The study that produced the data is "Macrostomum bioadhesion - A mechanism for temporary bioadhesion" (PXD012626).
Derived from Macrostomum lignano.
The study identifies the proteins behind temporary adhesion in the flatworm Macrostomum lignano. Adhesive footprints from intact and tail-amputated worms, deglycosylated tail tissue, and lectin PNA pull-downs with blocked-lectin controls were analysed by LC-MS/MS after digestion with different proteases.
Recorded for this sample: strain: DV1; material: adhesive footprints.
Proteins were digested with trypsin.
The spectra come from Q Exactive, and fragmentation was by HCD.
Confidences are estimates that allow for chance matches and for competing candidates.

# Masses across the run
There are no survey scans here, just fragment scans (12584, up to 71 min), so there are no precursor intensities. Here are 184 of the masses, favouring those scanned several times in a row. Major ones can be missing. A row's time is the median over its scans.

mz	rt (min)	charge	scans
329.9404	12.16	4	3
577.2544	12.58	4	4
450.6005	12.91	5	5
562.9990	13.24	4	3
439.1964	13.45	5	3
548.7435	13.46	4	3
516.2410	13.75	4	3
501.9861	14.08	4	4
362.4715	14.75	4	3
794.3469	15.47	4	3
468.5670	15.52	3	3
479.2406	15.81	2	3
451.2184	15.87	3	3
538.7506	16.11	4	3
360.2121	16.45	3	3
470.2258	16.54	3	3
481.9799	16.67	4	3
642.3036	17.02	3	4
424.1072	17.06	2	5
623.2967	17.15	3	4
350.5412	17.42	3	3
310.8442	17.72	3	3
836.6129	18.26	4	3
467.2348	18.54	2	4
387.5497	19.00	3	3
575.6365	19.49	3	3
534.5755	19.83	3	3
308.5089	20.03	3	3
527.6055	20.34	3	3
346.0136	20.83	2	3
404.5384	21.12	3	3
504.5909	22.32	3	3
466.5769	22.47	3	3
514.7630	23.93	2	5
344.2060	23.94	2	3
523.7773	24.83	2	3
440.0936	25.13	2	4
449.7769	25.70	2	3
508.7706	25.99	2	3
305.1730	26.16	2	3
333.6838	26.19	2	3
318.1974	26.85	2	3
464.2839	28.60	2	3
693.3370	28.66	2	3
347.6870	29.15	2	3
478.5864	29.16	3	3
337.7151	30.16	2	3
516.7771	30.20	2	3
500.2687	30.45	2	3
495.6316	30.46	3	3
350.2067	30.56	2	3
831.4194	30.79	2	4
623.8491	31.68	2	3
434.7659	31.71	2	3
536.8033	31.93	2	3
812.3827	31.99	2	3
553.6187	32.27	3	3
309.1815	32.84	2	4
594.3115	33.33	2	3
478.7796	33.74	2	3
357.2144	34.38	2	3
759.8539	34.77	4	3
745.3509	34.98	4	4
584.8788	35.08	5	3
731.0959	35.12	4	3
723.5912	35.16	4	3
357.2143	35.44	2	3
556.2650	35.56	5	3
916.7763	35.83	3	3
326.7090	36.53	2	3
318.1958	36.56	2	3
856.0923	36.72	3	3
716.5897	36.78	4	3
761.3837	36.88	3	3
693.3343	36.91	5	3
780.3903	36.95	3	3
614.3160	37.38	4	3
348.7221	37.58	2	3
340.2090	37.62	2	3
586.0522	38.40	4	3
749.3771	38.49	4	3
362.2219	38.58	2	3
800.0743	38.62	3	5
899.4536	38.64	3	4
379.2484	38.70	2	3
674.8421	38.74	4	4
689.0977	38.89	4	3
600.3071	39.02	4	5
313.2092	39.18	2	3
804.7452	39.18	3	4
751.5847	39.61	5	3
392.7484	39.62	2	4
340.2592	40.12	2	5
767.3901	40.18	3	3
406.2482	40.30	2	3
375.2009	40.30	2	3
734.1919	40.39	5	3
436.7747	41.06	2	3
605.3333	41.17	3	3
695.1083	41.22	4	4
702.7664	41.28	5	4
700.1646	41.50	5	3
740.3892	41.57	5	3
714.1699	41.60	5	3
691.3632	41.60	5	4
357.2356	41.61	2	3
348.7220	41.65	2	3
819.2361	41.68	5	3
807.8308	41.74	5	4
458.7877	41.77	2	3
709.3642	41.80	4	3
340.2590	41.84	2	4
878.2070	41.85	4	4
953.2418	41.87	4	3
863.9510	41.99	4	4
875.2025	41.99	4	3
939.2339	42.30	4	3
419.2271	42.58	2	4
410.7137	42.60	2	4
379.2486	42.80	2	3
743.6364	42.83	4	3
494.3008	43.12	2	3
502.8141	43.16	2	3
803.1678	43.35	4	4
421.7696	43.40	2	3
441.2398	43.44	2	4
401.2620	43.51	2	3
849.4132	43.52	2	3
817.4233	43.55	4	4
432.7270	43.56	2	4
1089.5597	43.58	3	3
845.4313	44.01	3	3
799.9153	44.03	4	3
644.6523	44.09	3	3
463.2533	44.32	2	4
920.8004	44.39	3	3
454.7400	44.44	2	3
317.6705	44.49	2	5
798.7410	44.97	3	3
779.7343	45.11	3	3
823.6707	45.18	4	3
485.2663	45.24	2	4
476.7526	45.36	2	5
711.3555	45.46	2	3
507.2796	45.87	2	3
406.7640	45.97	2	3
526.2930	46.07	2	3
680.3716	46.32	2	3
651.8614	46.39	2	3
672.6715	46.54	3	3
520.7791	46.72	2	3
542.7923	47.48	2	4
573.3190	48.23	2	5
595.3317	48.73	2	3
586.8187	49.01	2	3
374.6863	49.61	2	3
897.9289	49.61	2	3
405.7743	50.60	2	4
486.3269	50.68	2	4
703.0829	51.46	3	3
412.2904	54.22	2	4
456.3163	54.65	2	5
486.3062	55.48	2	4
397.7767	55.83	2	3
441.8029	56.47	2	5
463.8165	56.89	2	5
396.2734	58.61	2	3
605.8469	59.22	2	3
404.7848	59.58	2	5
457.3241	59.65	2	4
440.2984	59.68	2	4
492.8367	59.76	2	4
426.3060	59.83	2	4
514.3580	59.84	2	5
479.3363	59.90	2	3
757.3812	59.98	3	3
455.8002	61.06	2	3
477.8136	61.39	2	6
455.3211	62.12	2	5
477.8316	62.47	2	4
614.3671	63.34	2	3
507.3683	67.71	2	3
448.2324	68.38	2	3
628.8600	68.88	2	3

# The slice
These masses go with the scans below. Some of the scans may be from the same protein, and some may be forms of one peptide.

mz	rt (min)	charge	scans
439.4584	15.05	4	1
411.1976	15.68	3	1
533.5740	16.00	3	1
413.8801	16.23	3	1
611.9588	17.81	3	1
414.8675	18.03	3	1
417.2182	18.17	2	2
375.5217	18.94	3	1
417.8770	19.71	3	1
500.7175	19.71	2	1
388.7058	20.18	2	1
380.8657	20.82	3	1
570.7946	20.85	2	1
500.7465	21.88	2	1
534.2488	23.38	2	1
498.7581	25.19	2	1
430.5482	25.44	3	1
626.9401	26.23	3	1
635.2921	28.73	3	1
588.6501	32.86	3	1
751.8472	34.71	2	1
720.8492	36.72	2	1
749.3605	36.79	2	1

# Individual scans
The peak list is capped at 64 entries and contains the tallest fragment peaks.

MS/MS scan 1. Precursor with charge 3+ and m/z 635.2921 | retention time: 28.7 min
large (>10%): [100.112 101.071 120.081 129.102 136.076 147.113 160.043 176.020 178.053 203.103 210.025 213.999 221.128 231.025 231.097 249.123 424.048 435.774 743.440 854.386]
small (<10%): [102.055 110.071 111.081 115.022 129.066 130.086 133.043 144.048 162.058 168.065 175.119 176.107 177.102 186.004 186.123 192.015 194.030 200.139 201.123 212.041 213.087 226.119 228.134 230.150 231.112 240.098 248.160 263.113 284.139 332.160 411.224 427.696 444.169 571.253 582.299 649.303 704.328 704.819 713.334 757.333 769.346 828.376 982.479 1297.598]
Fragment annotation:
147.113,y1
248.160,y2
411.224,y3
571.253,y4
757.333,y5
854.386,y6
427.696,y6 2+
982.479,y7
1297.598,y11
649.303,y11 2+
713.334,y12 2+
828.376,y14 2+
249.123,b2
129.102,y1-H2O
130.086,y1-NH3
230.150,y2-H2O
704.328,y12-H2O 2+
704.819,y12-NH3 2+
769.346,y13-NH3 2+
231.112,b2-H2O
332.160,b3-H2O
221.128,a2
444.169,int(PWC(+57.02))
101.071,immonium Q
102.055,immonium E
120.081,immonium F
133.043,immonium C(cam)
136.076,immonium Y
Matches:
1. TFTEQGGSNKPWC(+57.02)YTK [confident]
From: MACPF domain-containing protein (BOX15_Mlig022132g2, A0A267E1U5)

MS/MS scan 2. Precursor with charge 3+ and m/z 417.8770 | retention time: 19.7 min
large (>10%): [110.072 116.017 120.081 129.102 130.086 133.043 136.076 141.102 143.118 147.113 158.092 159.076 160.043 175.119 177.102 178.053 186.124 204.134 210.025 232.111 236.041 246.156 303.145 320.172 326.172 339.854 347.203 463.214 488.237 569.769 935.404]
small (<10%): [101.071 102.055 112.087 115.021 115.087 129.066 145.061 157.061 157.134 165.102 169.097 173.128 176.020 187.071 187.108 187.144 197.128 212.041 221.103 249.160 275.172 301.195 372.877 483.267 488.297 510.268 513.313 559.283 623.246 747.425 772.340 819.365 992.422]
Fragment annotation:
147.113,y1
204.134,y2
463.214,y5
232.111,y5 2+
623.246,y6
819.365,y8
488.237,y9 2+
569.769,y10 2+
129.102,y1-H2O
130.086,y1-NH3
186.124,y2-H2O
187.108,y2-NH3
249.160,a2
112.087,immonium R-NH3
133.043,immonium C(cam)
136.076,immonium Y
Matches:
1. IYRPVC(+57.02)GSDGK [confident]
From: Kazal-like domain-containing protein (A0A1I8H1C5)

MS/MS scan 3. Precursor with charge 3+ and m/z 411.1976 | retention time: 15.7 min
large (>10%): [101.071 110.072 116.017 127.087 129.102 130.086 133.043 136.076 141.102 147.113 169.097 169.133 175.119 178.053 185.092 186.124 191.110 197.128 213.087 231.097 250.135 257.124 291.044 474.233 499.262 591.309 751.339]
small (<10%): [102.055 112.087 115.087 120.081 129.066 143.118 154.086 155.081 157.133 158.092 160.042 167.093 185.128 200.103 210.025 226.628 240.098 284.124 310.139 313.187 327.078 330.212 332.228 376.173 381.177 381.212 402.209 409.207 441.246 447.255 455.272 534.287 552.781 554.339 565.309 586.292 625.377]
Fragment annotation:
147.113,y1
332.228,y3
447.255,y4
534.287,y5
591.309,y6
751.339,y7
376.173,y7 2+
474.233,y9 2+
169.097,b2
284.124,b3
381.177,b4
129.102,y1-H2O
130.086,y1-NH3
141.102,a2
310.139,int(PDP)
409.207,int(PDPV)
133.043,immonium C(cam)
Matches:
1. APDPVC(+57.02)GSDGKK isolated at M+1 [confident]
From: Kazal-like domain-containing protein (A0A1I8H1C5)

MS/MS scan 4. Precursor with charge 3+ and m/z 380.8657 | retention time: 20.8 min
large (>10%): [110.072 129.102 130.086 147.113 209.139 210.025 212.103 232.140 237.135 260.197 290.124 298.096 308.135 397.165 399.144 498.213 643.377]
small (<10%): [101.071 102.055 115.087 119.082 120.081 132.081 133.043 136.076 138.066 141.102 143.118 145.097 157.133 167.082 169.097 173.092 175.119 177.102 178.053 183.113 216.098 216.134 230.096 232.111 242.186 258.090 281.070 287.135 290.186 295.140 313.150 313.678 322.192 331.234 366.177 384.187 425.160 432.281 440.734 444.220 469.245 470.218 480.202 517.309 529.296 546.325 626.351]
Fragment annotation:
147.113,y1
260.197,y2
331.234,y3
432.281,y4
546.325,y5
643.377,y6
322.192,y6 2+
399.144,b3
498.213,b4
129.102,y1-H2O
130.086,y1-NH3
242.186,y2-H2O
529.296,y5-NH3
626.351,y6-NH3
313.678,y6-NH3 2+
480.202,b4-H2O
397.165,b7-NH3 2+
470.218,a4
287.135,int(NTA)
295.140,int(PNT-H2O)
313.150,int(PNT)
384.187,int(PNTA)
110.072,immonium H
133.043,immonium C(cam)
Matches:
1. TC(+57.02)HVPNTALK [confident]
From: MACPF domain-containing protein (BOX15_Mlig022132g2, A0A267E1U5)

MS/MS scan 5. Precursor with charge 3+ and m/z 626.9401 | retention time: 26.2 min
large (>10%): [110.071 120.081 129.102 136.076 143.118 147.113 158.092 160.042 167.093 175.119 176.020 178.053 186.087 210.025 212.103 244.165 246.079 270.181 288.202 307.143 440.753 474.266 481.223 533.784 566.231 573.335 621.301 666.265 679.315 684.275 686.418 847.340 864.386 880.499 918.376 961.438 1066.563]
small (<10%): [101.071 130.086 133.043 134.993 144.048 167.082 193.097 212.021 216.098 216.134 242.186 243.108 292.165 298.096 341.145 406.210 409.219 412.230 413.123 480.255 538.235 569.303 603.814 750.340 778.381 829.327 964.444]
Fragment annotation:
147.113,y1
307.143,y2
406.210,y3
621.301,y6
750.340,y7
864.386,y8
961.438,y9
481.223,y9 2+
298.096,b2
413.123,b3
684.275,b6
847.340,b7
918.376,b8
129.102,y1-H2O
130.086,y1-NH3
666.265,b6-H2O
829.327,b7-H2O
216.098,int(GSA)
341.145,int(PNE)
110.071,immonium H
133.043,immonium C(cam)
136.076,immonium Y
Matches:
1. HC(+57.02)DLGTYAPNEGSAVC(+57.02)K [confident]
From: MACPF domain-containing protein (BOX15_Mlig022132g2, A0A267E1U5)

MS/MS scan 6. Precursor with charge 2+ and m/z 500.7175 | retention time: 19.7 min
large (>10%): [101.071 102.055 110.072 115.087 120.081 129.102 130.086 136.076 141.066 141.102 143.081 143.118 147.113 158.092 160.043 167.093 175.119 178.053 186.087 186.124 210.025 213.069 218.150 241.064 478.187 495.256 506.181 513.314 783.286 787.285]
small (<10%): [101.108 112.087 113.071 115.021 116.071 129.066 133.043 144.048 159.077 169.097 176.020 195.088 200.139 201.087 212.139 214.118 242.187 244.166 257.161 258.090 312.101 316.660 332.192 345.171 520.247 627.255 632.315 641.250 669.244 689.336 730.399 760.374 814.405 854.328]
Fragment annotation:
147.113,y1
218.150,y2
332.192,y3
495.256,y4
632.315,y5
316.660,y5 2+
689.336,y6
345.171,y6 2+
760.374,y7
241.064,b2
312.101,b3
506.181,b5
669.244,b6
783.286,b7
854.328,b8
129.102,y1-H2O
130.086,y1-NH3
200.139,y2-H2O
213.069,a2
478.187,a5
641.250,a6
101.108,immonium K
110.072,immonium H
136.076,immonium Y
Matches:
1. C(+39.99)PAGHYNAK [leaning]
From: MACPF domain-containing protein (BOX15_Mlig022132g2, A0A267E1U5), if the peptide is right

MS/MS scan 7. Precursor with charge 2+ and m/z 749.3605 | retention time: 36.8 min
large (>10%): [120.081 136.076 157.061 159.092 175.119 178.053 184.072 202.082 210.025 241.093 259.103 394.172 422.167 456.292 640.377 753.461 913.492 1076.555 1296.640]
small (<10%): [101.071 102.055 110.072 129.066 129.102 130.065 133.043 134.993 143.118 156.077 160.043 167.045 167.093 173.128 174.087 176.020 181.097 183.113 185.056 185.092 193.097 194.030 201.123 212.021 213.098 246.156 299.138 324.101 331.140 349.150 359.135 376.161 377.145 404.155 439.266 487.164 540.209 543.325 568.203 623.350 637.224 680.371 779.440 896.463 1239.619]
Fragment annotation:
175.119,y1
246.156,y2
456.292,y4
543.325,y5
640.377,y6
753.461,y7
913.492,y8
1076.555,y9
1239.619,y10
1296.640,y11
202.082,b2
259.103,b3
422.167,b4
439.266,y4-NH3
623.350,y6-NH3
896.463,y8-NH3
184.072,b2-H2O
241.093,b3-H2O
404.155,b4-H2O
174.087,a2
394.172,a4
185.092,int(PS)
324.101,int(YC(+57.02))
487.164,int(YYC(+57.02))
133.043,immonium C(cam)
136.076,immonium Y
Matches:
1. (+57.02)-GSGYYC(+57.02)LPSPLAR [tentative]
From: Uncharacterized protein (BOX15_Mlig017599g1, A0A267EEH9), if the peptide is right

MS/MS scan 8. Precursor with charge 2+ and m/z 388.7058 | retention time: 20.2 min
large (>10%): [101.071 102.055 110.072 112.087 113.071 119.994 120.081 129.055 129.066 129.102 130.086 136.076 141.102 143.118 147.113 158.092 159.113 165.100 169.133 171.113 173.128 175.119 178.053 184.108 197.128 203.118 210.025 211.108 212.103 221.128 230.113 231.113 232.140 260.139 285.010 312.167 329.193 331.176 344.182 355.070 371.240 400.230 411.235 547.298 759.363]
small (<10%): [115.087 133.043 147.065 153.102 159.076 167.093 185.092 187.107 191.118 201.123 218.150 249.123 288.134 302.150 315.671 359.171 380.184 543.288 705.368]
Fragment annotation:
175.119,y1
232.140,y2
329.193,y3
400.230,y4
547.298,y5
705.368,y7
129.066,b2
230.113,b3
158.092,y1-NH3
312.167,y3-NH3
315.671,y6-H2O 2+
344.182,y7-H2O 2+
212.103,b3-H2O
359.171,b4-H2O
101.071,a2
159.076,int(GT)
221.128,int(TF-CO)
231.113,int(TF-H2O)
249.123,int(TF)
112.087,immonium R-NH3
120.081,immonium F
Matches:
1. AGTFAPGR [confident]
From: MACPF domain-containing protein (BOX15_Mlig022132g2, A0A267E1U5)

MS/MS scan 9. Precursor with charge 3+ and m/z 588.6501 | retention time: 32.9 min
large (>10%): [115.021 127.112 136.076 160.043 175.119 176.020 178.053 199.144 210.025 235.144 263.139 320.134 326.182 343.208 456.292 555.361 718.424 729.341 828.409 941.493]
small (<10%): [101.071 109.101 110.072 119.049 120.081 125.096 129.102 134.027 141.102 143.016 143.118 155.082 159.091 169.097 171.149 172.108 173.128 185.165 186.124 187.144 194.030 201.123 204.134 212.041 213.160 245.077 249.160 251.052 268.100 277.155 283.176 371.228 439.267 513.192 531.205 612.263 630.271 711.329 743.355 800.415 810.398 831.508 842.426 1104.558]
Fragment annotation: nothing assigned
Matches: unassigned

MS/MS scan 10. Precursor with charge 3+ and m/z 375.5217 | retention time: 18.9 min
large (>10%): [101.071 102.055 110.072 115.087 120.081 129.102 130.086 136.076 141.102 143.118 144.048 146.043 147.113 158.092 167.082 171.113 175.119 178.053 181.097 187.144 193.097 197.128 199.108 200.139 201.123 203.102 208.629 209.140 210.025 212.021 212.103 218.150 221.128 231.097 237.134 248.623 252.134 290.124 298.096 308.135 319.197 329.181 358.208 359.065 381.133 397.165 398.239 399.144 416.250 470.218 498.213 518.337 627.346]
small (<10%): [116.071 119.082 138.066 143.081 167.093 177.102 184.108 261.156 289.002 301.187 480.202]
Fragment annotation:
147.113,y1
218.150,y2
319.197,y3
416.250,y4
208.629,y4 2+
627.346,y6
399.144,b3
498.213,b4
129.102,y1-H2O
130.086,y1-NH3
200.139,y2-H2O
201.123,y2-NH3
301.187,y3-H2O
398.239,y4-H2O
381.133,b3-H2O
480.202,b4-H2O
470.218,a4
397.165,int(C(+57.02)HV)
110.072,immonium H
Matches:
1. TC(+57.02)HVPNPTAK [confident]
From: MACPF domain-containing protein (BOX15_Mlig022132g2, A0A267E1U5)

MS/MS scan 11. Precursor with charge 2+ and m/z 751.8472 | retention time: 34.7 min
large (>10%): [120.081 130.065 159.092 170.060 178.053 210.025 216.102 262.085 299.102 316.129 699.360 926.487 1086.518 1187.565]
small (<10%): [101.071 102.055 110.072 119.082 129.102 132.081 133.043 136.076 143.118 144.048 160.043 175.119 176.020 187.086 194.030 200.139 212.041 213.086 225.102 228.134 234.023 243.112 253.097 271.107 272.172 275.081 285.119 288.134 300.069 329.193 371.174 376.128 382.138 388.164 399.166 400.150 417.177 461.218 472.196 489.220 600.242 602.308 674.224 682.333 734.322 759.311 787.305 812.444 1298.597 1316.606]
Fragment annotation:
175.119,y1
272.172,y2
329.193,y3
489.220,y4
602.308,y5
699.360,y6
812.444,y7
926.487,y8
1086.518,y9
1187.565,y10
1316.606,y11
316.129,b2
417.177,b3
472.196,y4-NH3
682.333,y6-NH3
1298.597,y11-H2O
399.166,b3-H2O
674.224,b5-NH3
787.305,b6-NH3
288.134,a2
200.139,int(NI-CO)
228.134,int(NI)
262.085,int(TC(+57.02))
275.081,int(C(+57.02)N)
371.174,int(PLC(+57.02))
376.128,int(TC(+57.02)N)
388.164,int(C(+57.02)NI)
102.055,immonium E
133.043,immonium C(cam)
159.092,immonium W
Matches:
1. WETC(+57.02)NIPLC(+57.02)GPR [confident]
From: MACPF domain-containing protein (BOX15_Mlig022132g2, A0A267E1U5)

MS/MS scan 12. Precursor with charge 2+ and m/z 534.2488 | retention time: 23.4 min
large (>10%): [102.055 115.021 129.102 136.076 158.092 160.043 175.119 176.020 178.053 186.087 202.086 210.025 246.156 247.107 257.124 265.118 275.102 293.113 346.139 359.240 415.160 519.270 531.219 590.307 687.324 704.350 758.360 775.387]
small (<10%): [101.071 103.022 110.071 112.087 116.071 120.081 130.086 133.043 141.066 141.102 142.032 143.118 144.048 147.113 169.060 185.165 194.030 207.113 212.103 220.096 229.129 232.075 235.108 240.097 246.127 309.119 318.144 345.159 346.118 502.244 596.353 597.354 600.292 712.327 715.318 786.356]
Fragment annotation:
175.119,y1
246.156,y2
359.240,y3
519.270,y4
590.307,y5
704.350,y6
775.387,y7
293.113,b2
158.092,y1-NH3
229.129,y2-NH3
502.244,y4-NH3
687.324,y6-NH3
758.360,y7-NH3
275.102,b2-H2O
346.139,b3-H2O
531.219,b5-H2O
102.055,a1
265.118,a2
186.087,int(AN)
207.113,int(YA-CO)
232.075,int(AC(+57.02))
235.108,int(YA)
257.124,int(ANA)
345.159,int(AC(+57.02)L)
346.118,int(NAC(+57.02))
112.087,immonium R-NH3
133.043,immonium C(cam)
136.076,immonium Y
Matches:
1. EYANAC(+57.02)LAR [confident]
From: Kazal-like domain-containing protein (A0A1I8H1C5)

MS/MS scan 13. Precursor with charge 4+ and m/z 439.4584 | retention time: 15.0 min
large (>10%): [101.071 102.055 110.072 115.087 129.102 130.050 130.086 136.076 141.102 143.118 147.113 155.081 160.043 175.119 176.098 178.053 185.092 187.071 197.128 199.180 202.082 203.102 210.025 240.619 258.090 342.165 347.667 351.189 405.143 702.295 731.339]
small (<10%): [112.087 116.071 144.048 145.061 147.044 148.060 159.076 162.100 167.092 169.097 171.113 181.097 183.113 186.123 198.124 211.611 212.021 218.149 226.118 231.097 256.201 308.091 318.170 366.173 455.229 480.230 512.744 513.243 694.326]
Fragment annotation:
148.060,y1
308.091,y2
405.143,y3
731.339,y6
366.173,y6 2+
351.189,b2
176.098,b2 2+
480.230,b3
240.619,b3 2+
694.326,b5
347.667,b5 2+
455.229,b7 2+
512.744,b8 2+
342.165,b8 3+
130.050,y1-H2O
167.092,b2-H2O 2+
102.055,immonium E
110.072,immonium H
112.087,immonium R-NH3
513.243,b8 2+ 13C
Matches:
1. RH(+57.02)EVDKSDPTKPC(+57.02)E [tentative]
2. (+57.02)-RHEVDKSDPTKPC(+57.02)E [doubtful]
From: Uncharacterized protein (BOX15_Mlig017599g1, A0A267EEH9), if the peptide is right

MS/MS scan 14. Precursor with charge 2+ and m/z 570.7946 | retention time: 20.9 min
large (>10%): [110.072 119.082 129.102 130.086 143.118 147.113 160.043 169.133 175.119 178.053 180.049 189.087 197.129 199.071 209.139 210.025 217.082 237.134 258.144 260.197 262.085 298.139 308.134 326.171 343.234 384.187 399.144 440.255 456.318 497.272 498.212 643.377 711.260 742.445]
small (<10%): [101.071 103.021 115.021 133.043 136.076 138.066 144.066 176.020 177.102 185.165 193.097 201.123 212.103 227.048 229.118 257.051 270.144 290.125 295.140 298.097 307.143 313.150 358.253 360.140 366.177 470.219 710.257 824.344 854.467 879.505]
Same neutral mass as scan 4, at another charge and at about the same time. Shared peaks include that scan's b3, b4, y1, y2 and y6.
Fragment annotation:
147.113,y1
260.197,y2
643.377,y6
742.445,y7
879.505,y8
440.255,y8 2+
262.085,b2
399.144,b3
498.212,b4
298.139,b5 2+
129.102,y1-H2O
130.086,y1-NH3
470.219,a4
295.140,int(PNT-H2O)
313.150,int(PNT)
384.187,int(PNTA)
497.272,int(PNTAL)
110.072,immonium H
133.043,immonium C(cam)
Matches:
1. TC(+57.02)HVPNTALK [confident]
From: MACPF domain-containing protein (BOX15_Mlig022132g2, A0A267E1U5)

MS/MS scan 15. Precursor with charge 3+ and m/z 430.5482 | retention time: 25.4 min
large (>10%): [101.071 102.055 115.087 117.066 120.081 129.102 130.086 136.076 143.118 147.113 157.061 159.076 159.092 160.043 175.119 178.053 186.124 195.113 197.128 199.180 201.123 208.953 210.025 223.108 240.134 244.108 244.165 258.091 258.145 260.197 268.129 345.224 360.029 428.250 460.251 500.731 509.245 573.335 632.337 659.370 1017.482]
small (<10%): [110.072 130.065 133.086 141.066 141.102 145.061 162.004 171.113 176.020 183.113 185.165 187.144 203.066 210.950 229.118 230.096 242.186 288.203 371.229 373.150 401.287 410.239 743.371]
Fragment annotation:
147.113,y1
260.197,y2
632.337,y5
1017.482,y8
509.245,y8 2+
145.061,b2
129.102,y1-H2O
130.086,y1-NH3
242.186,y2-H2O
371.229,y3-H2O
743.371,y6-NH3
500.731,y8-NH3 2+
117.066,a2
101.071,immonium Q
102.055,immonium E
159.092,immonium W
Matches:
1. SGKPC(+57.02)QGWEIK [confident]
From: MACPF domain-containing protein (BOX15_Mlig022132g2, A0A267E1U5)

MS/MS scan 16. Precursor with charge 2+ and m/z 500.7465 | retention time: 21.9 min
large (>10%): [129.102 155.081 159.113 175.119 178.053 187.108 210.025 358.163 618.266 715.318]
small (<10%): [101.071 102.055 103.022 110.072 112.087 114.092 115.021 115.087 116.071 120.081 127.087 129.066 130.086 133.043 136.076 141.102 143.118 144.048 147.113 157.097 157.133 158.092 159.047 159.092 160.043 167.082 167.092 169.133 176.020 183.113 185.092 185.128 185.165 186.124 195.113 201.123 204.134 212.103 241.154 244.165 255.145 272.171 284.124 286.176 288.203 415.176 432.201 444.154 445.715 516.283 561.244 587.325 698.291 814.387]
Fragment annotation:
175.119,y1
272.171,y2
432.201,y3
561.244,y4
618.266,y5
715.318,y6
358.163,y6 2+
814.387,y7
187.108,b2
286.176,b3
158.092,y1-NH3
255.145,y2-NH3
415.176,y3-NH3
698.291,y6-NH3
159.113,a2
127.087,int(PG-CO)
155.081,int(PG)
284.124,int(PGE)
444.154,int(PGEC(+57.02))
102.055,immonium E
112.087,immonium R-NH3
133.043,immonium C(cam)
Matches:
1. SVVPGEC(+57.02)PR [confident]
From: a variant or close relative of Kazal-like domain-containing protein (A0A1I8H1C5)

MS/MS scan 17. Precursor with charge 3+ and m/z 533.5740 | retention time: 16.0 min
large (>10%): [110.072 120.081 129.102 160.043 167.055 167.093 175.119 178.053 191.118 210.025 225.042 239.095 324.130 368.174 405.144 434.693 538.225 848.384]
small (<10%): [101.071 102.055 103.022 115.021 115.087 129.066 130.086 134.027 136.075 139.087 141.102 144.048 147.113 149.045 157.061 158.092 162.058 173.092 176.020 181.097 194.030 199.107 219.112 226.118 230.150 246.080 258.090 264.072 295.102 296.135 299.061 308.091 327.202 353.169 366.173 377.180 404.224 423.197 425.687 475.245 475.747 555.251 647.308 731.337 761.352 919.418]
Fragment annotation:
308.091,y2
405.144,y3
731.337,y6
366.173,y6 2+
324.130,b2
423.197,b3
538.225,b4
377.180,b6 2+
434.693,b7 2+
368.174,b6-H2O 2+
425.687,b7-H2O 2+
167.093,a1
296.135,a2
327.202,int(PTK)
102.055,immonium E
110.072,immonium H
Matches:
1. (+57.02)-HEVDKSDPTKPC(+57.02)E [tentative]
2. H(+57.02)EVDKSDPTKPC(+57.02)E [doubtful]
From: Uncharacterized protein (BOX15_Mlig017599g1, A0A267EEH9), if the peptide is right

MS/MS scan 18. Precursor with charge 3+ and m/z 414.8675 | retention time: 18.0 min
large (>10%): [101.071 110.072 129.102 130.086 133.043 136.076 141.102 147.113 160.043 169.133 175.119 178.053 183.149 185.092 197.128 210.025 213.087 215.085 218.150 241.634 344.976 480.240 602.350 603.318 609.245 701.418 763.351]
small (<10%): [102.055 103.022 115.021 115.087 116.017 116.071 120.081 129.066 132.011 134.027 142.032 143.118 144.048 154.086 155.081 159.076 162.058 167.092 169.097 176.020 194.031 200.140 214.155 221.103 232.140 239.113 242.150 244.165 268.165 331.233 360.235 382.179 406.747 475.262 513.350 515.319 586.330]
Fragment annotation:
147.113,y1
360.235,y3
475.262,y4
603.318,y6
763.351,y7
382.179,y7 2+
169.097,b2
480.240,b5
129.102,y1-H2O
130.086,y1-NH3
141.102,a2
133.043,immonium C(cam)
Matches:
1. APDPVC(+57.02)GADGRK [confident]
From: Kazal-like domain-containing protein (A0A1I8H1C5)

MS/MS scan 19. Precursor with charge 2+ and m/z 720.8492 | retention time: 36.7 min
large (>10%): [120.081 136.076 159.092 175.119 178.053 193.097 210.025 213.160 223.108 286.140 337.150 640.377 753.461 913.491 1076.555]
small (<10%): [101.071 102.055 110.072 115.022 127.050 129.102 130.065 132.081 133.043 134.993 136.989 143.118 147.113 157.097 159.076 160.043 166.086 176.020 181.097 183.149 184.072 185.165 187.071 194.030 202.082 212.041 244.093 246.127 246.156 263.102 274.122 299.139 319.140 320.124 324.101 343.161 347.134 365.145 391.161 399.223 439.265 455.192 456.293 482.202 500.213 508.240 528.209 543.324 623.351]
Fragment annotation:
175.119,y1
246.156,y2
456.293,y4
543.324,y5
640.377,y6
753.461,y7
913.491,y8
1076.555,y9
202.082,b3
365.145,b4
528.209,b5
439.265,y4-NH3
623.351,y6-NH3
127.050,b2-H2O
184.072,b3-H2O
347.134,b4-H2O
337.150,a4
500.213,a5
246.127,int(C(+57.02)L-CO)
274.122,int(C(+57.02)L)
324.101,int(YC(+57.02))
133.043,immonium C(cam)
136.076,immonium Y
Matches:
1. GSGYYC(+57.02)LPSPLAR [confident]
From: Uncharacterized protein (BOX15_Mlig017599g1, A0A267EEH9)

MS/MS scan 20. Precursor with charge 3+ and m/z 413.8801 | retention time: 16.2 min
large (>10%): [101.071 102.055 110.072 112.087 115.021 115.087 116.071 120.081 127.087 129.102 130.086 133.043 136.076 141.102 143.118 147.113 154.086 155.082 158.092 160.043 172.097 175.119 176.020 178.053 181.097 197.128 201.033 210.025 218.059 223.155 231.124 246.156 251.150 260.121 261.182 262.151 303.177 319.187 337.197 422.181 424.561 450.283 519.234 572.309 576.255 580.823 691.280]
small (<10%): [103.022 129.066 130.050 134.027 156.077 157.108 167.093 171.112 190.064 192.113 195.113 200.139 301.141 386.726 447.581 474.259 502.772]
Fragment annotation:
175.119,y1
262.151,y2
422.181,y3
519.234,y4
260.121,y4 2+
576.255,y5
691.280,y6
200.139,b2
337.197,b3
450.283,b4
157.108,y1-H2O
158.092,y1-NH3
319.187,b3-H2O
110.072,immonium H
112.087,immonium R-NH3
133.043,immonium C(cam)
Matches:
1. AKHIVDGPC(+57.02)SR [confident]
From: Kazal-like domain-containing protein (A0A1I8H1C5)

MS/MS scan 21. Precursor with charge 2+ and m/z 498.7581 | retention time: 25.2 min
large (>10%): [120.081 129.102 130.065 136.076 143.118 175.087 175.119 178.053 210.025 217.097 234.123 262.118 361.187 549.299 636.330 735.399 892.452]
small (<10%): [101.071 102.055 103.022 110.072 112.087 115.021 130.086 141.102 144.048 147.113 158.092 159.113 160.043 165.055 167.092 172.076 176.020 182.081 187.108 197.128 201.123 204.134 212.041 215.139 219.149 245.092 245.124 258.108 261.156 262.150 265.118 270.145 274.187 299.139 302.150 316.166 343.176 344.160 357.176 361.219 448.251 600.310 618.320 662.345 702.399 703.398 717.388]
Fragment annotation:
175.119,y1
262.150,y2
361.219,y3
448.251,y4
549.299,y5
636.330,y6
735.399,y7
262.118,b2
361.187,b3
158.092,y1-NH3
245.124,y2-NH3
618.320,y6-H2O
717.388,y7-H2O
245.092,b2-NH3
343.176,b3-H2O
344.160,b3-NH3
234.123,a2
159.113,int(VS-CO)
187.108,int(VS)
112.087,immonium R-NH3
120.081,immonium F
Matches:
1. NFVSTSVSR [confident]
From: MACPF domain-containing protein (BOX15_Mlig022132g2, A0A267E1U5)

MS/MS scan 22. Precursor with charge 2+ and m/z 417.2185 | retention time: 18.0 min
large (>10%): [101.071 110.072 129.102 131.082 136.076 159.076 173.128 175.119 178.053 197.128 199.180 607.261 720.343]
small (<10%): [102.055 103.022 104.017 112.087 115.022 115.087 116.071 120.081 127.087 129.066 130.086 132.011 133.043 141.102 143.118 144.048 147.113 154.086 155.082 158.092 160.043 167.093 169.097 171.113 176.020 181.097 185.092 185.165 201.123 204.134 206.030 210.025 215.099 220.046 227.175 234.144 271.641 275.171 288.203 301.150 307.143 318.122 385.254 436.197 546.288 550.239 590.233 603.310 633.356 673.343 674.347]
Fragment annotation:
175.119,y1
436.197,y3
550.239,y4
607.261,y5
720.343,y6
227.175,b2
158.092,y1-NH3
318.122,y2-NH3
590.233,y5-NH3
199.180,a2
112.087,immonium R-NH3
133.043,immonium C(cam)
Matches:
1. LIGNTC(+57.02)R [fairly confident]
From: MACPF domain-containing protein (BOX15_Mlig022132g2, A0A267E1U5)

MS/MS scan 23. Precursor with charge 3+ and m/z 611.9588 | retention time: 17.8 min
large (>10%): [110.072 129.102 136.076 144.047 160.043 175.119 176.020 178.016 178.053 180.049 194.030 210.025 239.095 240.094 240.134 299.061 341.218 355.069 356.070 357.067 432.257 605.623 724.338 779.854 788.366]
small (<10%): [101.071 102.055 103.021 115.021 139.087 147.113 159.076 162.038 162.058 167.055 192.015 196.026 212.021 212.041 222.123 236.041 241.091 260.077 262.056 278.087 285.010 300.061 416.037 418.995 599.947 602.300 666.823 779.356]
Fragment annotation: nothing assigned
Matches: no confident match

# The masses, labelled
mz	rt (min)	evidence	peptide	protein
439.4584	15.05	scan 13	RH(+57.02)EVDKSDPTKPC(+57.02)E (only a guess)	Uncharacterized protein (A0A267EEH9), if the peptide is right
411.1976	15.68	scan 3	APDPVC(+57.02)GSDGKK isolated at M+1	Kazal-like domain-containing protein (A0A1I8H1C5)
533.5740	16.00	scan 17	(+57.02)-HEVDKSDPTKPC(+57.02)E (only a guess)	Uncharacterized protein (A0A267EEH9), if the peptide is right
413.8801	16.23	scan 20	AKHIVDGPC(+57.02)SR	Kazal-like domain-containing protein (A0A1I8H1C5)
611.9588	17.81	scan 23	unlabelled	-
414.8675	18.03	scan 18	APDPVC(+57.02)GADGRK	Kazal-like domain-containing protein (A0A1I8H1C5)
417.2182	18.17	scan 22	LIGNTC(+57.02)R	MACPF domain-containing protein (A0A267E1U5)
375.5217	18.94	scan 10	TC(+57.02)HVPNPTAK	MACPF domain-containing protein (A0A267E1U5)
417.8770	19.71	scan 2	IYRPVC(+57.02)GSDGK	Kazal-like domain-containing protein (A0A1I8H1C5)
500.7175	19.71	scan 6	C(+39.99)PAGHYNAK (uncertain)	MACPF domain-containing protein (A0A267E1U5), if the peptide is right
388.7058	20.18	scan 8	AGTFAPGR	MACPF domain-containing protein (A0A267E1U5)
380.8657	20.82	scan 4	TC(+57.02)HVPNTALK	MACPF domain-containing protein (A0A267E1U5)
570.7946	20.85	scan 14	TC(+57.02)HVPNTALK	MACPF domain-containing protein (A0A267E1U5)
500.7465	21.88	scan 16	SVVPGEC(+57.02)PR	a variant or close relative of Kazal-like domain-containing protein (A0A1I8H1C5)
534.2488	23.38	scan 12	EYANAC(+57.02)LAR	Kazal-like domain-containing protein (A0A1I8H1C5)
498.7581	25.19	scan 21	NFVSTSVSR	MACPF domain-containing protein (A0A267E1U5)
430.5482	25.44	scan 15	SGKPC(+57.02)QGWEIK	MACPF domain-containing protein (A0A267E1U5)
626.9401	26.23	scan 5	HC(+57.02)DLGTYAPNEGSAVC(+57.02)K	MACPF domain-containing protein (A0A267E1U5)
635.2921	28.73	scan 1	TFTEQGGSNKPWC(+57.02)YTK	MACPF domain-containing protein (A0A267E1U5)
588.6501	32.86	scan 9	unlabelled	-
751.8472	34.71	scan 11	WETC(+57.02)NIPLC(+57.02)GPR	MACPF domain-containing protein (A0A267E1U5)
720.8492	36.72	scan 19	GSGYYC(+57.02)LPSPLAR	Uncharacterized protein (A0A267EEH9)
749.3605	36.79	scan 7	(+57.02)-GSGYYC(+57.02)LPSPLAR (uncertain)	Uncharacterized protein (A0A267EEH9), if the peptide is right

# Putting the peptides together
- Scans 1, 4, 5, 8, 10, 11, 14, 15, 21 and 22: 9 peptides of MACPF domain-containing protein (BOX15_Mlig022132g2, A0A267E1U5). These scans cover residues 1311-1327, 1434-1441, 1508-1516, 1539-1548, 1559-1574, 1579-1590, 1611-1621, 1631-1640 and 1644-1650 of its 1678 residues. Scan 6 may belong here too.
- Scans 2, 3, 12, 16, 18 and 20: 6 peptides of Kazal-like domain-containing protein (A0A1I8H1C5) or of its close relatives.